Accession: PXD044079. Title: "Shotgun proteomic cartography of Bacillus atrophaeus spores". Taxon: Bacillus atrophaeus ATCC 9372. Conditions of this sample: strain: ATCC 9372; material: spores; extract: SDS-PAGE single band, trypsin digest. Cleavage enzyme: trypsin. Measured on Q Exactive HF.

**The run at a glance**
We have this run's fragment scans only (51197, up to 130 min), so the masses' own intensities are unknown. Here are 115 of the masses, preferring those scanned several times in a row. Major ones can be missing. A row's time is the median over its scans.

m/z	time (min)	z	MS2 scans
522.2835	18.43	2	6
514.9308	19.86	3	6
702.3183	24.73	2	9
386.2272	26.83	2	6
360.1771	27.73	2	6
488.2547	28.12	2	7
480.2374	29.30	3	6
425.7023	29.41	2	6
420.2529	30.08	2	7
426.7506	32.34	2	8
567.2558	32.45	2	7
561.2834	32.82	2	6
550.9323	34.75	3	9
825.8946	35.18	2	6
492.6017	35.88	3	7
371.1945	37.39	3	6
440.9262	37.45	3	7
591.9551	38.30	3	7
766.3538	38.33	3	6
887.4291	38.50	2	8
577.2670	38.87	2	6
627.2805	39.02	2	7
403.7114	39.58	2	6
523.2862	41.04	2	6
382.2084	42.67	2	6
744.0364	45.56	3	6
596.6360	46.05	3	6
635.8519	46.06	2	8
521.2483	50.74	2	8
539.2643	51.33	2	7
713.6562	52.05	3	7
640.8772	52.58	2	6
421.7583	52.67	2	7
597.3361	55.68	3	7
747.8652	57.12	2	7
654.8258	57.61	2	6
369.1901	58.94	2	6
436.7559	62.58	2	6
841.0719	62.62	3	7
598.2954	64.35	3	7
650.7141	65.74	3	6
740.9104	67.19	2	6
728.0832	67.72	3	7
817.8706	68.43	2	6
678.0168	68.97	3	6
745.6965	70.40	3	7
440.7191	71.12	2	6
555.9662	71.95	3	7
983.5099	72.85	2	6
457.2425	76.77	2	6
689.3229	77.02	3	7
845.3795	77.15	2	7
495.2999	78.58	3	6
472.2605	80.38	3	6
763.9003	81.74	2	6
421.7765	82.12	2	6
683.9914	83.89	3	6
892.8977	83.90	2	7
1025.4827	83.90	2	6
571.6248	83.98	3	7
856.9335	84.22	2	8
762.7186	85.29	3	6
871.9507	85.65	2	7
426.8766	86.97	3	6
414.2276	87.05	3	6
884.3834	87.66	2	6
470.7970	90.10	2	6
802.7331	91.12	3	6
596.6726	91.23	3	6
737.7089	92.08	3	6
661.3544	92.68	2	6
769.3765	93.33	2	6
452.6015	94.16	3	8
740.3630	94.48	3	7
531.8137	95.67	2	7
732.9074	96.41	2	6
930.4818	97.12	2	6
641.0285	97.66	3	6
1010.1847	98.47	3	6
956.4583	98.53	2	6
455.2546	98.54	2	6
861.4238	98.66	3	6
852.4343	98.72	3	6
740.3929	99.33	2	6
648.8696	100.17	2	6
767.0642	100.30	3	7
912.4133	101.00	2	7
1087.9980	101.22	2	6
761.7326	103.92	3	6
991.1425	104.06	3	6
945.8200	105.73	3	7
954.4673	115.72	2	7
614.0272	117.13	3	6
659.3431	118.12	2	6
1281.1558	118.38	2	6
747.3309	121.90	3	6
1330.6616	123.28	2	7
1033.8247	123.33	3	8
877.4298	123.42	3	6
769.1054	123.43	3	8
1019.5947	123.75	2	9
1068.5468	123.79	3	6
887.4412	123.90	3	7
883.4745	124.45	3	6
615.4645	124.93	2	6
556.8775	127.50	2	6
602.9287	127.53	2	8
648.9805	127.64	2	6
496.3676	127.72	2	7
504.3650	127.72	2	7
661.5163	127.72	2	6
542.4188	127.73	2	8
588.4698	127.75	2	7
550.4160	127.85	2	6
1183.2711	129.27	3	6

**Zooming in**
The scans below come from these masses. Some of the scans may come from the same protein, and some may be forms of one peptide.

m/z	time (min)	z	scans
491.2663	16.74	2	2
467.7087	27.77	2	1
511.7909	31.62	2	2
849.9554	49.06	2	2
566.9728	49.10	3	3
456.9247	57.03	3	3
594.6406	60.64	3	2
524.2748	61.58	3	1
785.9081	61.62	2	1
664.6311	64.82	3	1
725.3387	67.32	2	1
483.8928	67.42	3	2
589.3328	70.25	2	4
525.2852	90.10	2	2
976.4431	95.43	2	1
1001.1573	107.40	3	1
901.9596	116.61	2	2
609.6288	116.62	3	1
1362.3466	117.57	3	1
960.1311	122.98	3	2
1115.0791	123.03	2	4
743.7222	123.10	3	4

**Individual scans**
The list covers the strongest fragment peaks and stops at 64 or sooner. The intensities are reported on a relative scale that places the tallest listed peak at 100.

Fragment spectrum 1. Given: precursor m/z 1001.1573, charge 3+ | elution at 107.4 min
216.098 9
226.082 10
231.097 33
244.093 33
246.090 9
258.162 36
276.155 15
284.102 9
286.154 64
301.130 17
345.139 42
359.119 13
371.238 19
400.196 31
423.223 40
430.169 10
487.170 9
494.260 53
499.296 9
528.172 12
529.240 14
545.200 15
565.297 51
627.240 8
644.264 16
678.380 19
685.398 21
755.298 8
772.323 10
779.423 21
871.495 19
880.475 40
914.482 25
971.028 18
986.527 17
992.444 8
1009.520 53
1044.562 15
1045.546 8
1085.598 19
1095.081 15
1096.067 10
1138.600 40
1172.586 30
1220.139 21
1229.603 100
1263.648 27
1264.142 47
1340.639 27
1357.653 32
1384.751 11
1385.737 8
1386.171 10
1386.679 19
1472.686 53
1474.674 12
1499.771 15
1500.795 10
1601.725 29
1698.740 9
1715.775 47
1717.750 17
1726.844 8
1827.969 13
Candidate: TENMSYSTFITNLDNGKVDSVSVQPVR
Est. probability: 99%
Not ruled out: none found
Protein: ATP-dependent zinc metalloprotease FtsH (ftsH, A0ABN3ZFS3)
Annotation:
1264.14,y23²⁺ M+1
345.14,b3
1138.60,y21²⁺
231.10,b2
1263.65,y23²⁺
914.48,y17²⁺
1220.14,y22²⁺
685.40,y6
1085.60,y10
871.50,y8
1386.68,y25²⁺ M+1
371.24,y3
971.03,y18²⁺
986.53,y9
1044.56,y19²⁺
545.20,b5-H2O
1095.08,y20²⁺
1499.77,y14
1827.97,y17
1384.75,y13
1386.17,y25²⁺
499.30,y4
Looks chimeric with: VWNEDQGYETTLAAFEK, charge 2, m/z 1000.96; its peaks: y2 276.16, b2 286.15, b3 400.20, y3 423.22, y4 494.26, b4 529.24, y5 565.30, b5 644.26, y6 678.38, b6 772.32, y8 880.48, y9 1009.52, y10 1172.59, y11 1229.60, y13 1472.69, y14 1601.73, y15 1715.78

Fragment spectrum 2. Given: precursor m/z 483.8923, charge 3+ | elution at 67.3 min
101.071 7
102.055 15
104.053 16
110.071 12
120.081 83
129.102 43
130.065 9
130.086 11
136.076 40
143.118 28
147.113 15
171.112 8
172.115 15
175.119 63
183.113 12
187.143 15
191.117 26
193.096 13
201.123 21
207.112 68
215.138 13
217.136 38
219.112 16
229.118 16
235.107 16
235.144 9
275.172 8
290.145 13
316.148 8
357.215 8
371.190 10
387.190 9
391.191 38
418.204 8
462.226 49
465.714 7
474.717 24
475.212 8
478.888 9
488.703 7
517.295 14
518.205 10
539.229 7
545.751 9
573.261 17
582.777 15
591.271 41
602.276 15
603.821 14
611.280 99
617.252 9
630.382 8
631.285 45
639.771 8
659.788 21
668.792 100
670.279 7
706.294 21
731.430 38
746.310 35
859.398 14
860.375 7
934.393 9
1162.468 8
Candidate: IDMRDIDEATDR
Est. probability: 99%
Not ruled out: none found
Protein: ATP-dependent zinc metalloprotease FtsH (ftsH, A0ABN3ZFS3)
Annotation:
668.79,y11²⁺
611.28,y10²⁺
175.12,y1
462.23,y4
631.29,b5
591.27,y5
391.19,y3
659.79,y11-H2O²⁺
201.12,a2
706.29,y6
573.26,y5-H2O
229.12,b2
104.05,immonium M
102.06,immonium E
602.28,y10-H2O²⁺
859.40,b7
290.15,y2
934.39,y8
545.75,y9²⁺
316.15,b5²⁺

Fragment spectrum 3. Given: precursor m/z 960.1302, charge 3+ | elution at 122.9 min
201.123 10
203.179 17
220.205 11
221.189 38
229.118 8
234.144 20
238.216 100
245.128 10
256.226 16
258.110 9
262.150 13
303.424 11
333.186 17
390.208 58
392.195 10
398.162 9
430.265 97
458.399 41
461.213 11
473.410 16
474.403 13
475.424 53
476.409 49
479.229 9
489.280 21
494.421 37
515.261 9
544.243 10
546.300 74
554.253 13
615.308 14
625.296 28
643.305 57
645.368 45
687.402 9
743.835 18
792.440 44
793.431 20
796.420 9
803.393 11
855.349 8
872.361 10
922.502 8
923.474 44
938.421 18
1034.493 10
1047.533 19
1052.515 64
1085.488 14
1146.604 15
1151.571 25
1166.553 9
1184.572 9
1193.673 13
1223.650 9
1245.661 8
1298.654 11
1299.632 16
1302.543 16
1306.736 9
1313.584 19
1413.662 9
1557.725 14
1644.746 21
Candidate: ASAGEAGVPFFSISGSDFVEMFVGVGASR
Est. probability: 99%
Not ruled out: none found
Protein: ATP-dependent zinc metalloprotease FtsH (ftsH, A0ABN3ZFS3)
Annotation:
546.30,y6
1052.52,y10
390.21,y4
643.31,b8
645.37,y7
792.44,y8
923.47,y9
625.30,b8-H2O
1151.57,y11
489.28,y5
1644.75,y16
333.19,y3
615.31,a8
1557.73,y15
262.15,y2
1298.65,y12
392.20,int PFF
245.13,y2-NH3
1034.49,b11
544.24,b7
479.23,int PFFS
1413.66,y13
258.11,int AGE
398.16,b5-H2O

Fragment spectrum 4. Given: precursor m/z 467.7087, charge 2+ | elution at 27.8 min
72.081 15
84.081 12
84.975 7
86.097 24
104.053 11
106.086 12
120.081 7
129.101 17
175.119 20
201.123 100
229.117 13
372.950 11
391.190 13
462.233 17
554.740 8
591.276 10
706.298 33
Compared with scan 2, this peptide measures about 515.25 Da lighter. Shared peaks include that scan's y1, y3, y4, y5 and y6.
Candidate: DIDEATDR
Est. probability: 99%
Not ruled out: none found
Protein: ATP-dependent zinc metalloprotease FtsH (ftsH, A0ABN3ZFS3)
Annotation:
201.12,a2
706.30,y6
86.10,immonium L/I
175.12,y1
462.23,y4
229.12,b2
391.19,y3
591.28,y5

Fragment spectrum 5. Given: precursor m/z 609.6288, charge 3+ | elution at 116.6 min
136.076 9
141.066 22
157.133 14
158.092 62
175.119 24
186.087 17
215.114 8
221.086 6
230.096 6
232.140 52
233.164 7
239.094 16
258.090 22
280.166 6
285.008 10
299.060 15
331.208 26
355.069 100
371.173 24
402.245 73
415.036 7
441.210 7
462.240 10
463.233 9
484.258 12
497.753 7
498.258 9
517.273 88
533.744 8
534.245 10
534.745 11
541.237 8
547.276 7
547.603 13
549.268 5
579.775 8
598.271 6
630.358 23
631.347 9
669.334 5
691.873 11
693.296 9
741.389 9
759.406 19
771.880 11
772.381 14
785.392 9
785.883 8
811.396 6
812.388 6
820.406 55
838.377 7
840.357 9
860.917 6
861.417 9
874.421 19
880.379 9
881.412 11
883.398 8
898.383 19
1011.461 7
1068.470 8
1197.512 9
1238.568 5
Candidate: NAPC(cam)LIFIDEIDAVGR, carrying an aluminium ion in place of three protons (+23.958 Da) at an undetermined site
Est. probability: 90%
Not ruled out: none found
Protein: ATP-dependent zinc metalloprotease FtsH (ftsH, A0ABN3ZFS3)
Annotation:
517.27,y5
402.25,y4
158.09,a2
232.14,y2
331.21,y3
175.12,y1
371.17,int PC(cam)L
630.36,y6
258.09,int PC(cam)
759.41,y7
898.38,y8
186.09,b2
484.26,int PC(cam)LI
880.38,y8-H2O
741.39,y7-H2O
1197.51,b10
215.11,y2-NH3
1068.47,b9
579.78,y10²⁺
1011.46,y9
812.39,y14-H2O²⁺
230.10,int PC(cam)-CO
669.33,b6

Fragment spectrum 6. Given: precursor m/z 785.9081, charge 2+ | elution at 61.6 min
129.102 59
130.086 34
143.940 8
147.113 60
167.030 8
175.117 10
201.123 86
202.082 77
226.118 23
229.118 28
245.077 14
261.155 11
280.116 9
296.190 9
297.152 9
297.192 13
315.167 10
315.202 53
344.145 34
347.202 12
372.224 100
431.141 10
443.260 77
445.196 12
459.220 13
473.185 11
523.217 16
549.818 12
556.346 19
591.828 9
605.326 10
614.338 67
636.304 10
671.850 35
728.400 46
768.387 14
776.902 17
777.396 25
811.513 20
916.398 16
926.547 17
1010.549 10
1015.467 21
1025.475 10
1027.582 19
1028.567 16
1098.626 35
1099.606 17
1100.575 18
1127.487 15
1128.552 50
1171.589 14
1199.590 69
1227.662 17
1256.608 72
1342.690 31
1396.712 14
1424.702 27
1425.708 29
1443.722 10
Relative to scan 4, the neutral mass is about 636.40 Da heavier. Recurring here: scan 4's b2. Moved by the same mass: scan 4's y1 to 811.51 (y8 here), y3 to 1027.58 (y10 here), y4 to 1098.63 (y11 here), y5 to 1227.66 (y12 here), y6 to 1342.69 (y13 here).
Candidate: DIDEATDRVIAGPAK
Est. probability: 99%
Not ruled out: none found
Protein: ATP-dependent zinc metalloprotease FtsH (ftsH, A0ABN3ZFS3)
Annotation:
372.22,y4
201.12,a2
443.26,y5
1256.61,b12
1199.59,b11
614.34,y12²⁺
147.11,y1
129.10,y1-H2O
315.20,y3
1128.55,b10
728.40,y14²⁺
671.85,y13²⁺
1098.63,y11
130.09,y1-NH3
344.15,b3
1342.69,y13
1425.71,b14 M+1
229.12,b2
1424.70,b14
777.40,precursor-NH3²⁺
226.12,int AGP
1015.47,b9
811.51,y8
1027.58,y10
556.35,y6
776.90,precursor-H2O²⁺
926.55,y9
1227.66,y12
916.40,b8
1171.59,a11
245.08,int DE
1396.71,a14
297.19,y3-H2O
549.82,y11²⁺
473.19,b4

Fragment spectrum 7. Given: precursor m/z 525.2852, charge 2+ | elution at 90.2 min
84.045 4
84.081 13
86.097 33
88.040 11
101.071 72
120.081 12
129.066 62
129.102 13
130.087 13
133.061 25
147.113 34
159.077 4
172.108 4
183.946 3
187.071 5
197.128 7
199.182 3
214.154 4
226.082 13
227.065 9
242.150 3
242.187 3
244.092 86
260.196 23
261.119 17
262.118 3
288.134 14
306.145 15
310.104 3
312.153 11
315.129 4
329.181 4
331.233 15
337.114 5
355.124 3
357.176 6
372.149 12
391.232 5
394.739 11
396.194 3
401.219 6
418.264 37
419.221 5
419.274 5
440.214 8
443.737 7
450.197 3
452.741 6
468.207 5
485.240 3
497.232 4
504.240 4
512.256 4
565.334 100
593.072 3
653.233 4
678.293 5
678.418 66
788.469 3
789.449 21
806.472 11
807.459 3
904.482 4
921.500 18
Candidate: GADQIFSALK
Est. probability: 99%
Not ruled out: none found
Protein: ATP-dependent zinc metalloprotease FtsH (ftsH, A0ABN3ZFS3)
Annotation:
565.33,y5
244.09,b3
101.07,a2
678.42,y6
129.07,b2
418.26,y4
147.11,y1
86.10,immonium L/I
260.20,y2
789.45,y7-NH3
921.50,y8
306.15,int FSA
331.23,y3
288.13,int FSA-H2O
129.10,y1-H2O
226.08,b3-H2O
130.09,y1-NH3
84.08,immonium K-NH3
120.08,immonium F
372.15,b4
394.74,y7-H2O²⁺
88.04,immonium D
806.47,y7
357.18,int DQI
452.74,y8-NH3²⁺
187.07,int AD
468.21,b5-NH3
84.05,immonium Q-NH3
159.08,int SA
904.48,y8-NH3
214.15,int QI-CO
504.24,int DQIF
315.13,int ADQ
485.24,b5
788.47,y7-H2O
242.15,int QI
242.19,y2-H2O
355.12,b4-NH3

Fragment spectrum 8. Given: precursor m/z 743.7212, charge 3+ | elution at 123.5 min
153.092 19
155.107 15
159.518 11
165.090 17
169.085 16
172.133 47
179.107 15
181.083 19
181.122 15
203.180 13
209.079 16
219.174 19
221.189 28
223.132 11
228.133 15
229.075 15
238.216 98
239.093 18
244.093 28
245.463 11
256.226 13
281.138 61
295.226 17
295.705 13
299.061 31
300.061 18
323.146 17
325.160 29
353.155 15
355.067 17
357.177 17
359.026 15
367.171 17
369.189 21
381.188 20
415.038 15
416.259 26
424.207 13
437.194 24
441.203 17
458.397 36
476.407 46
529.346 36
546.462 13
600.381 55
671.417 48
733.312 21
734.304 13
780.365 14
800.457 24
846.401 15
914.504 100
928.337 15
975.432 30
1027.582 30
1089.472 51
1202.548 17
Candidate: TPGFSGADLENLLNEAALVAAR
Est. probability: 99%
Not ruled out: none found
Protein: ATP-dependent zinc metalloprotease FtsH (ftsH, A0ABN3ZFS3)
Annotation:
914.50,y9
600.38,y6
1089.47,b11
671.42,y7
529.35,y5
1027.58,y10
975.43,b10
244.09,int GAD
416.26,y4
800.46,y8
733.31,b8
357.18,int LEN
1202.55,b12
228.13,a3
846.40,b9

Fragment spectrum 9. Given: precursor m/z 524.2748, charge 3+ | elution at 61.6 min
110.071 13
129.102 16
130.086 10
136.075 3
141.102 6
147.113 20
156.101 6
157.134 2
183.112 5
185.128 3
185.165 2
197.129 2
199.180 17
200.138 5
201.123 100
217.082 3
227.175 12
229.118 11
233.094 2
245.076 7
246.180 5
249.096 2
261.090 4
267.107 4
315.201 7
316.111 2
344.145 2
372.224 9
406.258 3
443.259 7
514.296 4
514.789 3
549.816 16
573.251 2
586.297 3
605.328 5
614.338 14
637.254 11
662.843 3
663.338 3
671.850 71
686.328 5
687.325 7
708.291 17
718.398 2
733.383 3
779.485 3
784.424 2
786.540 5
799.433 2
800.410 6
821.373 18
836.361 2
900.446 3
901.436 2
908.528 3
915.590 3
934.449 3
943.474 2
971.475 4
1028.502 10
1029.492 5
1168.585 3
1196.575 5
The same neutral mass as scan 6, in a different charge state and at about the same time. The peaks in common include scan 6's b3, y1, y3, y4, y5, y11²⁺, y12²⁺ and y13²⁺.
Candidate: DIDEATDRVIAGPAK
Est. probability: 99%
Not ruled out: none found
Protein: ATP-dependent zinc metalloprotease FtsH (ftsH, A0ABN3ZFS3)
Annotation:
201.12,a2
671.85,y13²⁺
147.11,y1
129.10,y1-H2O
549.82,y11²⁺
614.34,y12²⁺
229.12,b2
130.09,y1-NH3
372.22,y4
245.08,int DE
443.26,y5
315.20,y3
605.33,y12-H2O²⁺
200.14,y2-H2O
514.30,y10²⁺
908.53,y9-H2O
406.26,y8²⁺
663.34,y13-NH3²⁺
217.08,int TD
662.84,y13-H2O²⁺
185.13,int IA
344.15,b3
316.11,int DEA
157.13,int IA-CO

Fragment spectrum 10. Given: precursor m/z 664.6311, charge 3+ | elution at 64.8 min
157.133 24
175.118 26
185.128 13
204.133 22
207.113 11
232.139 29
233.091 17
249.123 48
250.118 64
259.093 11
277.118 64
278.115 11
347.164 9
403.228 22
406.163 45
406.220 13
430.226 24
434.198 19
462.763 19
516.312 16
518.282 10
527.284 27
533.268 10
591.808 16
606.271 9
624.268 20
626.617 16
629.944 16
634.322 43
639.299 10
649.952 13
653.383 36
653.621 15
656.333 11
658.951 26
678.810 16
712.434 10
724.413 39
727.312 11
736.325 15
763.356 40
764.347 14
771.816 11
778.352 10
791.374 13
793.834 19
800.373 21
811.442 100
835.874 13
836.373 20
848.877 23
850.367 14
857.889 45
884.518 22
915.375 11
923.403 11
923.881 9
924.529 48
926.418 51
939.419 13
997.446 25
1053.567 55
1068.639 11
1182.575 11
Candidate: NYDKDQYFLTHVPEGK with a calcium ion in place of two protons (+37.947 Da); the site is not settled
Est. probability: 40%
Not ruled out: none found
Protein: ATP-dependent zinc metalloprotease FtsH (ftsH, A0ABN3ZFS3), if the peptide is right
Annotation:
250.12,a2
857.89,y14²⁺
658.95,precursor-NH3³⁺
430.23,y4
848.88,y14-H2O²⁺
204.13,y2
800.37,y13²⁺
626.62,y15³⁺
736.33,y12²⁺
939.42,y15²⁺
791.37,y13-H2O²⁺
727.31,y12-H2O²⁺
278.12,b2

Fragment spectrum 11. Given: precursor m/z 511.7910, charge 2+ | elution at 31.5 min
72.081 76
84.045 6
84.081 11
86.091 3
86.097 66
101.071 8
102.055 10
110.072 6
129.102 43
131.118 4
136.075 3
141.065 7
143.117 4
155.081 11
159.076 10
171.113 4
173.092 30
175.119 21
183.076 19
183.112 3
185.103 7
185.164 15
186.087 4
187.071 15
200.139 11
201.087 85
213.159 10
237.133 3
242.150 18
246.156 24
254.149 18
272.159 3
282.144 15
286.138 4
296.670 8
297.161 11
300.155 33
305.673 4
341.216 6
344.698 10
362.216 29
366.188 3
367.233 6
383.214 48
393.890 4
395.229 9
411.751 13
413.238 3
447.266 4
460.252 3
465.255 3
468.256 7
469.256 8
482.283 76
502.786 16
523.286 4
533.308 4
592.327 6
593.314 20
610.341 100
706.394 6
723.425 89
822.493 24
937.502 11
Candidate: EAVLQVHAR
Est. probability: 99%
Not ruled out: none found
Protein: ATP-dependent zinc metalloprotease FtsH (ftsH, A0ABN3ZFS3)
Annotation:
610.34,y5
723.43,y6
201.09,b2
482.28,y4
72.08,immonium V
86.10,immonium L/I
383.21,y3
300.16,b3
173.09,a2
362.22,y6²⁺
822.49,y7
246.16,y2
175.12,y1
593.31,y5-NH3
183.08,b2-H2O
242.15,int LQ
502.79,precursor-H2O²⁺
282.14,b3-H2O
185.16,int VL-CO
411.75,y7²⁺
297.16,y5-NH3²⁺
213.16,int VL
102.06,a1
395.23,b4-H2O
101.07,immonium Q
706.39,y6-NH3
110.07,immonium H
341.22,int VLQ
84.05,immonium E-H2O
143.12,int AV-CO
305.67,y5²⁺
523.29,b5-H2O
447.27,y8²⁺
171.11,int AV
413.24,b4
366.19,y3-NH3
465.26,y4-NH3
272.16,a3
237.13,int VH

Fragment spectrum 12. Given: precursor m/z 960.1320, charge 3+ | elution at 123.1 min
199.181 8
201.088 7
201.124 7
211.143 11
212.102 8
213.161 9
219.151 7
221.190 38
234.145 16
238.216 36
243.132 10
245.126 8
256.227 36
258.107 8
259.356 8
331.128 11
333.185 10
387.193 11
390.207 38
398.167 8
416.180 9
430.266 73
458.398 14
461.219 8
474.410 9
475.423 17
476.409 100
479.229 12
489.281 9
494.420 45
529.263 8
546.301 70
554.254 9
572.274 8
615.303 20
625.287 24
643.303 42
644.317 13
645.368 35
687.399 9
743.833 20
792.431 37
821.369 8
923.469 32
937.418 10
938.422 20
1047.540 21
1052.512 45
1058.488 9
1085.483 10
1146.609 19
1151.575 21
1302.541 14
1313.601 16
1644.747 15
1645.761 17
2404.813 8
Same precursor as scan 3 and at about the same time. Recurring here: scan 3's y5, y6, y7, y8, y9, y10, y11 and y16.
Candidate: ASAGEAGVPFFSISGSDFVEMFVGVGASR
Est. probability: 90%
Not ruled out: none found
Protein: ATP-dependent zinc metalloprotease FtsH (ftsH, A0ABN3ZFS3)
Annotation:
546.30,y6
1052.51,y10
643.30,b8
390.21,y4
792.43,y8
645.37,y7
923.47,y9
625.29,b8-H2O
1151.58,y11
615.30,a8
1645.76,y16 M+1
1644.75,y16
479.23,int PFFS
333.19,y3
416.18,b5
489.28,y5
212.10,b3-H2O
245.13,y2-NH3
529.26,y6-NH3
398.17,b5-H2O
258.11,int AGE

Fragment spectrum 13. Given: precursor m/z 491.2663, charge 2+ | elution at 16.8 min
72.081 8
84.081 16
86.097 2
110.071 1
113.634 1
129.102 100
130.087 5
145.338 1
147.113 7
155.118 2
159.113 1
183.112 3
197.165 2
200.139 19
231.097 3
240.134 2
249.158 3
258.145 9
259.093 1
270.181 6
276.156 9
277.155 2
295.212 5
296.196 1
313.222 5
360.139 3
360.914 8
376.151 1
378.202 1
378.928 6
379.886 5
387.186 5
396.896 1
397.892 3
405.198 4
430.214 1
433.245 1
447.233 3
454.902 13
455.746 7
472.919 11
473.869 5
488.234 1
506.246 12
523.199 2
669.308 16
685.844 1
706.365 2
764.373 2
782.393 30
Candidate: AKLYTEEK
Est. probability: 99%
Not ruled out: none found
Protein: ATP-dependent zinc metalloprotease FtsH (ftsH, A0ABN3ZFS3)
Annotation:
129.10,y1-H2O
782.39,y6
200.14,b2
669.31,y5
84.08,immonium K-NH3
506.25,y4
276.16,y2
258.15,y2-H2O
147.11,y1
455.75,y7²⁺
313.22,b3
130.09,y1-NH3
295.21,b3-H2O
387.19,y3-H2O
405.20,y3
183.11,b2-NH3
360.14,int TEE
231.10,int TE
447.23,y7-NH3²⁺
249.16,int LY-CO
277.16,int LY
86.10,immonium L/I
488.23,y4-H2O
259.09,int EE
296.20,b3-NH3
378.20,int LYT

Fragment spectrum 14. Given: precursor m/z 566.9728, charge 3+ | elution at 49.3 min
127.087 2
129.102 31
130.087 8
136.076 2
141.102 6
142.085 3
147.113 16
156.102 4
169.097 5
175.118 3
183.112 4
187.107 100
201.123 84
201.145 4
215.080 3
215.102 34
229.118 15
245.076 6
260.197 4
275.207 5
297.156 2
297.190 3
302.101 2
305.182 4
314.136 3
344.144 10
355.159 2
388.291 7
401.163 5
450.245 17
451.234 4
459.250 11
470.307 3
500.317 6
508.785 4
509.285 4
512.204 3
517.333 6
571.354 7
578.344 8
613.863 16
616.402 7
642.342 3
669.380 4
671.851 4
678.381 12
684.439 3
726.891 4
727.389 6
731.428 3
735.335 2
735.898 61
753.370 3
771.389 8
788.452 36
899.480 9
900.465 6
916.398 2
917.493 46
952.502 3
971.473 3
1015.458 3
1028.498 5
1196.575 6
Relative to scan 9, this peptide measures about 128.09 Da heavier. Shared peaks include scan 9's b2, b3 and y1. Shifted by that mass, divided by the ion's charge: that scan's y4 to 500.32 (y5 here), y5 to 571.35 (y6 here), y8²⁺ to 470.31 (y9²⁺ here), y10²⁺ to 578.34 (y11²⁺ here), y11²⁺ to 613.86 (y12²⁺ here).
Candidate: DIDEATDRVIAGPAKK
Est. probability: 99%
Not ruled out: none found
Protein: ATP-dependent zinc metalloprotease FtsH (ftsH, A0ABN3ZFS3)
Annotation:
201.12,a2
735.90,y14²⁺
129.10,y1-H2O
147.11,y1
613.86,y12²⁺
229.12,b2
678.38,y13²⁺
344.14,b3
130.09,y1-NH3
578.34,y11²⁺
571.35,y6
500.32,y5
727.39,y14-NH3²⁺
275.21,y2
669.38,y13-H2O²⁺
726.89,y14-H2O²⁺
684.44,y7
470.31,y9²⁺
1015.46,b9
297.19,int PAK
297.16,int AGPA
916.40,b8
Looks chimeric with: DVEGDVEKIK, charge 2, m/z 566.30; its peaks: b2 215.10, y2 260.20, y3 388.29, b4 401.16, y4 517.33, y5 616.40, y6 731.43, y7 788.45, y8 917.49

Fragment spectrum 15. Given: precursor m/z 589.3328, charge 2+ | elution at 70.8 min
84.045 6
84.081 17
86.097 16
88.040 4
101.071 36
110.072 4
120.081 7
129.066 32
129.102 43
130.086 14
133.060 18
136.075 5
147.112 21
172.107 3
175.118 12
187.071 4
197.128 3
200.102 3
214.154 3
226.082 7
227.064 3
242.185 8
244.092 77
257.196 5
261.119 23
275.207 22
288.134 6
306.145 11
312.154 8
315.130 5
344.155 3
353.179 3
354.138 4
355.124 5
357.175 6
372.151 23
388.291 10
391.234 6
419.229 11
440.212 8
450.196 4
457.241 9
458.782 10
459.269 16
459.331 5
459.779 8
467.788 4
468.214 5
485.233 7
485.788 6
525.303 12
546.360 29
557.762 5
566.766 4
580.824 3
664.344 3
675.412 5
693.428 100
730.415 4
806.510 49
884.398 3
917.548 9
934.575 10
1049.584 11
Against scan 7, the neutral mass is about 128.10 Da heavier. The peaks in common include scan 7's b2, b3, b4, b5 and y1. Moved by the same mass: that scan's y2 to 388.29 (y3 here), y3 to 459.33 (y4 here), y4 to 546.36 (y5 here), y5 to 693.43 (y6 here), y6 to 806.51 (y7 here).
Candidate: GADQIFSALKK
Est. probability: 99%
Not ruled out: none found
Protein: ATP-dependent zinc metalloprotease FtsH (ftsH, A0ABN3ZFS3)
Annotation:
693.43,y6
244.09,b3
806.51,y7
129.10,y1-H2O
101.07,a2
129.07,b2
546.36,y5
372.15,b4
275.21,y2
147.11,y1
84.08,immonium K-NH3
86.10,immonium L/I
130.09,y1-NH3
525.30,y9²⁺
419.23,int IFSA
306.15,int FSA
388.29,y3
934.58,y8
458.78,y8-H2O²⁺
457.24,a5
917.55,y8-NH3
242.19,int LK
485.23,b5
120.08,immonium F
226.08,b3-H2O
357.18,int DQI
84.05,immonium Q-NH3
288.13,int FSA-H2O
459.33,y4
315.13,int ADQ
355.12,b4-NH3
257.20,y2-H2O
675.41,y6-H2O
467.79,y8²⁺
187.07,int AD
354.14,b4-H2O
88.04,immonium D
344.16,a4
580.82,precursor-NH3²⁺

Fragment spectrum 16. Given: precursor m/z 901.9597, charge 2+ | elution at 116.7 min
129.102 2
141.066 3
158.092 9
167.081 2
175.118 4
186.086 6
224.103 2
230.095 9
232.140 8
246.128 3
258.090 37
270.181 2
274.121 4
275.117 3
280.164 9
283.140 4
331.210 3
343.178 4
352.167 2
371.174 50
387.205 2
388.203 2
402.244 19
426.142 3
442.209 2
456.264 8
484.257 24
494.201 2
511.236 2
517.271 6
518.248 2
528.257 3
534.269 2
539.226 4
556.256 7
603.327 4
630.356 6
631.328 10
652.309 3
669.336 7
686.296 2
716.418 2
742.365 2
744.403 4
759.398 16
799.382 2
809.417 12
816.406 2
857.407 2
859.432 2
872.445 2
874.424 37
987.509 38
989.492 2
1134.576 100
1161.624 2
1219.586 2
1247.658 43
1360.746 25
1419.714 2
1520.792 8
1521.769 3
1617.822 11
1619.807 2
Relative to scan 5, this peptide measures about 23.96 Da lighter. Shared peaks include scan 5's b6, y1, y2, y3, y4, y5, y6 and y7. Shifted by that mass: scan 5's y8 to 874.42, y9 to 987.51.
Candidate: NAPC(cam)LIFIDEIDAVGR
Est. probability: 99%
Not ruled out: none found
Protein: ATP-dependent zinc metalloprotease FtsH (ftsH, A0ABN3ZFS3)
Annotation:
1134.58,y10
371.17,int PC(cam)L
1247.66,y11
987.51,y9
874.42,y8
258.09,int PC(cam)
1360.75,y12
484.26,int PC(cam)LI
402.24,y4
759.40,y7
809.42,y14²⁺
1617.82,y14
631.33,int PC(cam)LIF
158.09,a2
230.10,int PC(cam)-CO
232.14,y2
556.26,b5
669.34,b6
517.27,y5
630.36,y6
186.09,b2
283.14,b3
539.23,b5-NH3
175.12,y1
274.12,int C(cam)L
652.31,b6-NH3
426.14,b4-NH3
528.26,a5
331.21,y3
246.13,int C(cam)L-CO
442.21,int APC(cam)L
387.21,int C(cam)LI
799.38,b7-NH3
816.41,b7
534.27,int C(cam)LIF
742.37,y7-NH3

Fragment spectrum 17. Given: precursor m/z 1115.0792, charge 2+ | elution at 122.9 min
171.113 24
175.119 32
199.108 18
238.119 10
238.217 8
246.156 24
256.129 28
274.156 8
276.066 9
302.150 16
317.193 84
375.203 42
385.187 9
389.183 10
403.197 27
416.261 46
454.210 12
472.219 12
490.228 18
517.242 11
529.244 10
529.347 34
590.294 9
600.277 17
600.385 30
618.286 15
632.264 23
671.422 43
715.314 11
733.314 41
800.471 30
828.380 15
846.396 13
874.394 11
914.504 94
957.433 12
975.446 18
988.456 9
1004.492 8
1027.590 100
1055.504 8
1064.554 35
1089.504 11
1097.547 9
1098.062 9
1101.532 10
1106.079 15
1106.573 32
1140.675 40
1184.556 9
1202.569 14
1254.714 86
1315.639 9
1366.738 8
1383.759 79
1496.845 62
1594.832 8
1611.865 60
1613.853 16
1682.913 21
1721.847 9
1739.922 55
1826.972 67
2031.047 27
The same neutral mass as scan 8, at another charge. Shared peaks include that scan's b12, y4, y5, y6, y7, y8, y9 and y10.
Candidate: TPGFSGADLENLLNEAALVAAR
Est. probability: 99%
Not ruled out: none found
Protein: ATP-dependent zinc metalloprotease FtsH (ftsH, A0ABN3ZFS3)
Annotation:
1027.59,y10
914.50,y9
1254.71,y12
317.19,y3
1383.76,y13
1826.97,y18
1496.85,y14
1611.87,y15
1739.92,y17
416.26,y4
671.42,y7
375.20,a4
733.31,b8
1140.68,y11
1064.55,y21²⁺
529.35,y5
175.12,y1
1106.57,precursor-NH3²⁺
600.39,y6
800.47,y8
256.13,b3
403.20,b4
2031.05,y20
171.11,a2
246.16,y2
1682.91,y16
199.11,b2
975.45,b10
490.23,b5
600.28,b7-H2O
302.15,int PGF
618.29,b7
1106.08,precursor-H2O²⁺
828.38,b9-H2O
1202.57,b12
846.40,b9
472.22,b5-H2O
957.43,b10-H2O
715.31,b8-H2O
517.24,int PGFSGA
529.24,b6-H2O
238.12,b3-H2O
389.18,int PGFS
385.19,b4-H2O
1315.64,b13
1184.56,b12-H2O
590.29,a7
1366.74,y13-NH3
1594.83,y15-NH3

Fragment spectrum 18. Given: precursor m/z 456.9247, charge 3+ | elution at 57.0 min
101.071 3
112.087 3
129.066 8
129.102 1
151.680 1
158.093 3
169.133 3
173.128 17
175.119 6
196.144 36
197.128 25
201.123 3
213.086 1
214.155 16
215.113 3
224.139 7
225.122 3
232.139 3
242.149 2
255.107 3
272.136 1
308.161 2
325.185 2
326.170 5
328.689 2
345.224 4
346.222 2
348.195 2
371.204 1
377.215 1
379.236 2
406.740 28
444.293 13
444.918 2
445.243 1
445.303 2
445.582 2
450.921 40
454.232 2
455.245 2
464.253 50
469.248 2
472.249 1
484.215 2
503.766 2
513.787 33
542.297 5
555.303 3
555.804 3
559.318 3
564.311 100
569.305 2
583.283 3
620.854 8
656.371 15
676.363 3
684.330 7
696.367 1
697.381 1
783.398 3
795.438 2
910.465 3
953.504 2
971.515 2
Candidate: QITVDRPDVIGR
Est. probability: 99%
Not ruled out: none found
Protein: ATP-dependent zinc metalloprotease FtsH (ftsH, A0ABN3ZFS3)
Annotation:
564.31,y10²⁺
464.25,y8²⁺
450.92,precursor-H2O³⁺
513.79,y9²⁺
406.74,y7²⁺
173.13,int TV-CO
214.16,a2
656.37,y6
444.29,y4
620.85,y11²⁺
224.14,b2-H2O
175.12,y1
326.17,b3-NH3
542.30,y5-NH3
345.22,y3
910.47,y8-NH3
101.07,a1
232.14,y2
201.12,int TV
112.09,immonium R-NH3
225.12,b2-NH3
215.11,y2-NH3
559.32,y5
555.80,y10-NH3²⁺
555.30,y10-H2O²⁺
158.09,y1-NH3
454.23,b8-H2O²⁺
484.22,int DRPD
325.19,b3-H2O
348.20,b6-H2O²⁺
328.69,y6²⁺
503.77,b9-H2O²⁺
795.44,y7-NH3
455.25,y8-H2O²⁺
242.15,b2
213.09,int PD
371.20,int VDR
696.37,b6-NH3
472.25,int TVDR
272.14,int DR

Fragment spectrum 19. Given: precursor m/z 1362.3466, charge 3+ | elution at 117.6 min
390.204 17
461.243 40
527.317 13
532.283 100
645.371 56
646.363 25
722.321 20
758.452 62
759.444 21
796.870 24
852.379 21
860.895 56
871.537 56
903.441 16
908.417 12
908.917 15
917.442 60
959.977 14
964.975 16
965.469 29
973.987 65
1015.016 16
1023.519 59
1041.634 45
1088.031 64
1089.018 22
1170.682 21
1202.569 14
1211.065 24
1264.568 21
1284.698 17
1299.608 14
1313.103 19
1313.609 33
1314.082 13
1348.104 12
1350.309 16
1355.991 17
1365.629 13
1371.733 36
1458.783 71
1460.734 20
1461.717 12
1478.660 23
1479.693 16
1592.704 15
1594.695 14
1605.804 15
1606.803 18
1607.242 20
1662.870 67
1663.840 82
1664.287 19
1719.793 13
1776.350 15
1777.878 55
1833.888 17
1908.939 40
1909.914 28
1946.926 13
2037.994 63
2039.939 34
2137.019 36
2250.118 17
Candidate: GAGLGGGHDEREQTLNQLLVEMDGFSSNEGIIIIAATNR with an M+2 precursor
Est. probability: 99%
Not ruled out: none found
Protein: ATP-dependent zinc metalloprotease FtsH (ftsH, A0ABN3ZFS3)
Annotation:
532.28,y5
1458.78,y14
1662.87,y16
973.99,b19²⁺
1088.03,b21²⁺
2037.99,y19
758.45,y7
917.44,b18²⁺
1023.52,b20²⁺
871.54,y8
645.37,y6
860.90,b17²⁺
1777.88,y17
1041.63,y10
1908.94,y18
461.24,y4
1371.73,y13
2137.02,y20
1313.61,b25²⁺ M+1
965.47,b19-NH3²⁺
1211.07,b23²⁺
796.87,b16²⁺
1264.57,b13
852.38,b17-NH3²⁺
1170.68,y11
722.32,b9
1313.10,b25²⁺
2250.12,y21
1833.89,b18
390.20,y3
1355.99,precursor-NH3³⁺
1284.70,y12
1015.02,b20-NH3²⁺
964.98,b19-H2O²⁺
908.92,b18-NH3²⁺
1592.70,b16
1776.35,b34²⁺
1202.57,b23-NH3²⁺
1365.63,b14
1946.93,b19
1719.79,b33²⁺
1348.10,b26-NH3²⁺

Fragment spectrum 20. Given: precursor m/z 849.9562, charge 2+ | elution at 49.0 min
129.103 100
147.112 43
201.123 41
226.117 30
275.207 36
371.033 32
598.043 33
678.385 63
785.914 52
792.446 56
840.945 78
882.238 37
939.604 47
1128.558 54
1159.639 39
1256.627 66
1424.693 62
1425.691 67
The same neutral mass as scan 14, at another charge and at about the same time. Recurring here: that scan's y1, y2 and y13²⁺.
Candidate: DIDEATDRVIAGPAKK
Est. probability: 90%
Not ruled out: none found
Protein: ATP-dependent zinc metalloprotease FtsH (ftsH, A0ABN3ZFS3)
Annotation:
129.10,y1-H2O
840.95,precursor-H2O²⁺
1425.69,b14 M+1
1256.63,b12
678.39,y13²⁺
1424.69,b14
792.45,y15²⁺
1128.56,b10
939.60,y9
147.11,y1
201.12,a2
275.21,y2
226.12,int AGP

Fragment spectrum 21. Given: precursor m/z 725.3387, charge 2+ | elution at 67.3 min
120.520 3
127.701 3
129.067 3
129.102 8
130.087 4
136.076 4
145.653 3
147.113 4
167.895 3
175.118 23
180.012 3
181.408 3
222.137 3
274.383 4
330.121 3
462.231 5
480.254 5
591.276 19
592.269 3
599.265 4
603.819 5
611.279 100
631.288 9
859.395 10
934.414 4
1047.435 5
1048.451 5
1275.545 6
Same neutral mass as scan 2, at another charge and at about the same time. Shared peaks include that scan's b5, b7, y1, y4, y5, y8 and y10²⁺.
Candidate: IDMRDIDEATDR
Est. probability: 99%
Not ruled out: none found
Protein: ATP-dependent zinc metalloprotease FtsH (ftsH, A0ABN3ZFS3)
Annotation:
611.28,y10²⁺
175.12,y1
591.28,y5
859.40,b7
631.29,b5
1275.55,b11
462.23,y4
934.41,y8

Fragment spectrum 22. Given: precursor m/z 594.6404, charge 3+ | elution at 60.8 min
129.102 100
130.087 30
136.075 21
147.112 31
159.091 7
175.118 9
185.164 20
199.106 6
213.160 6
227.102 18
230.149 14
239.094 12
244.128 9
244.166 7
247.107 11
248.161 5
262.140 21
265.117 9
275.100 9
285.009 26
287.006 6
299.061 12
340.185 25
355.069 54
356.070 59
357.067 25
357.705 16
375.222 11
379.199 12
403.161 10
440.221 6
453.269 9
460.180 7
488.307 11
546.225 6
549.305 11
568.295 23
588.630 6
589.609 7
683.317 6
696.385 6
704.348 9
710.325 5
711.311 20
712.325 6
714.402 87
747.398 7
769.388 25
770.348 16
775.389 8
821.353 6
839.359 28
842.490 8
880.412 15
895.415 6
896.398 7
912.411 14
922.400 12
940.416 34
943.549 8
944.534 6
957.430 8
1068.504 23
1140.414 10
Candidate: EDRYFQTKPELLDK
Est. probability: 99%
Not ruled out: none found
Protein: ATP-dependent zinc metalloprotease FtsH (ftsH, A0ABN3ZFS3)
Annotation:
129.10,y1-H2O
714.40,y6
940.42,b7
147.11,y1
130.09,y1-NH3
839.36,b6
340.19,int PEL
1068.50,b8
568.30,int PELLD
262.14,y2
136.08,immonium Y
711.31,b5
357.71,y6²⁺
922.40,b7-H2O
375.22,y3
488.31,y4
704.35,b11²⁺
244.13,y2-H2O
453.27,int PELL
943.55,y8
842.49,y7
588.63,precursor-H2O³⁺
683.32,a5
821.35,b6-H2O
696.39,y6-H2O
546.23,b4-H2O

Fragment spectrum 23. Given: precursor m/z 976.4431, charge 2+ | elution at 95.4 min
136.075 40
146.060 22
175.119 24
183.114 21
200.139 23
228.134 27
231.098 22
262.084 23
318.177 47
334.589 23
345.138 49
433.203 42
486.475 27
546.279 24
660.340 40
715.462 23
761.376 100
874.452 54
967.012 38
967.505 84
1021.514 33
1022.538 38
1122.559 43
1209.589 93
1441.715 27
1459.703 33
Candidate: TENM(ox)SYSTFITNLDNGK with an M+1 precursor
Est. probability: 99%
Not ruled out: none found
Protein: ATP-dependent zinc metalloprotease FtsH (ftsH, A0ABN3ZFS3)
Annotation:
761.38,y7
1209.59,y11
874.45,y8
345.14,b3
318.18,y3
1122.56,y10
433.20,y4
136.08,immonium Y
660.34,y6
1459.70,y13
1021.51,y9
228.13,int NL
1441.72,y13-H2O
546.28,y5
262.08,int NM(ox)
200.14,int NL-CO
231.10,b2

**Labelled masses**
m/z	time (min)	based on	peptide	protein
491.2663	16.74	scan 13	AKLYTEEK	ftsH
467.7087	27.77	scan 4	DIDEATDR	ftsH
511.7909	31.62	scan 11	EAVLQVHAR	ftsH
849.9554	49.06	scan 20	DIDEATDRVIAGPAKK	ftsH
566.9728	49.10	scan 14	DIDEATDRVIAGPAKK	ftsH
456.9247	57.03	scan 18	QITVDRPDVIGR	ftsH
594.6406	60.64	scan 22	EDRYFQTKPELLDK	ftsH
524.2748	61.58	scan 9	DIDEATDRVIAGPAK	ftsH
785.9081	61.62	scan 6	DIDEATDRVIAGPAK	ftsH
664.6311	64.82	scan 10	NYDKDQYFLTHVPEGK + a calcium ion in place of two protons (+37.947 Da) (site open) (only a guess)	ftsH, if the peptide is right
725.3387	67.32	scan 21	IDMRDIDEATDR	ftsH
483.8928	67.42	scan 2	IDMRDIDEATDR	ftsH
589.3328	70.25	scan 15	GADQIFSALKK	ftsH
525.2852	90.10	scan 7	GADQIFSALK	ftsH
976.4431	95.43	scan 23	TENM(ox)SYSTFITNLDNGK with an M+1 precursor	ftsH
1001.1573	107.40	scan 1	TENMSYSTFITNLDNGKVDSVSVQPVR	ftsH
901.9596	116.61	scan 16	NAPC(cam)LIFIDEIDAVGR	ftsH
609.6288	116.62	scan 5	NAPC(cam)LIFIDEIDAVGR, carrying an aluminium ion in place of three protons (+23.958 Da) at an undetermined site	ftsH
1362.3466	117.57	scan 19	GAGLGGGHDEREQTLNQLLVEMDGFSSNEGIIIIAATNR with an M+2 precursor	ftsH
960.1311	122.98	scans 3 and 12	ASAGEAGVPFFSISGSDFVEMFVGVGASR	ftsH
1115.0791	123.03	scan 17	TPGFSGADLENLLNEAALVAAR	ftsH
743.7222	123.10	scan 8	TPGFSGADLENLLNEAALVAAR	ftsH

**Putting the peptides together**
- Scans 1, 2, 3, 4, 5, 6, 7, 8, 9, 11, 12, 13, 14, 15, 16, 17, 18, 19, 20, 21, 22 and 23: 16 peptides of ATP-dependent zinc metalloprotease FtsH (ftsH, A0ABN3ZFS3). These scans cover residues 32-58, 85-95, 148-155, 213-241, 252-267, 270-308, 325-345, 362-383, 389-408 and 461-474 of its 639 residues. Scan 10 may belong here too.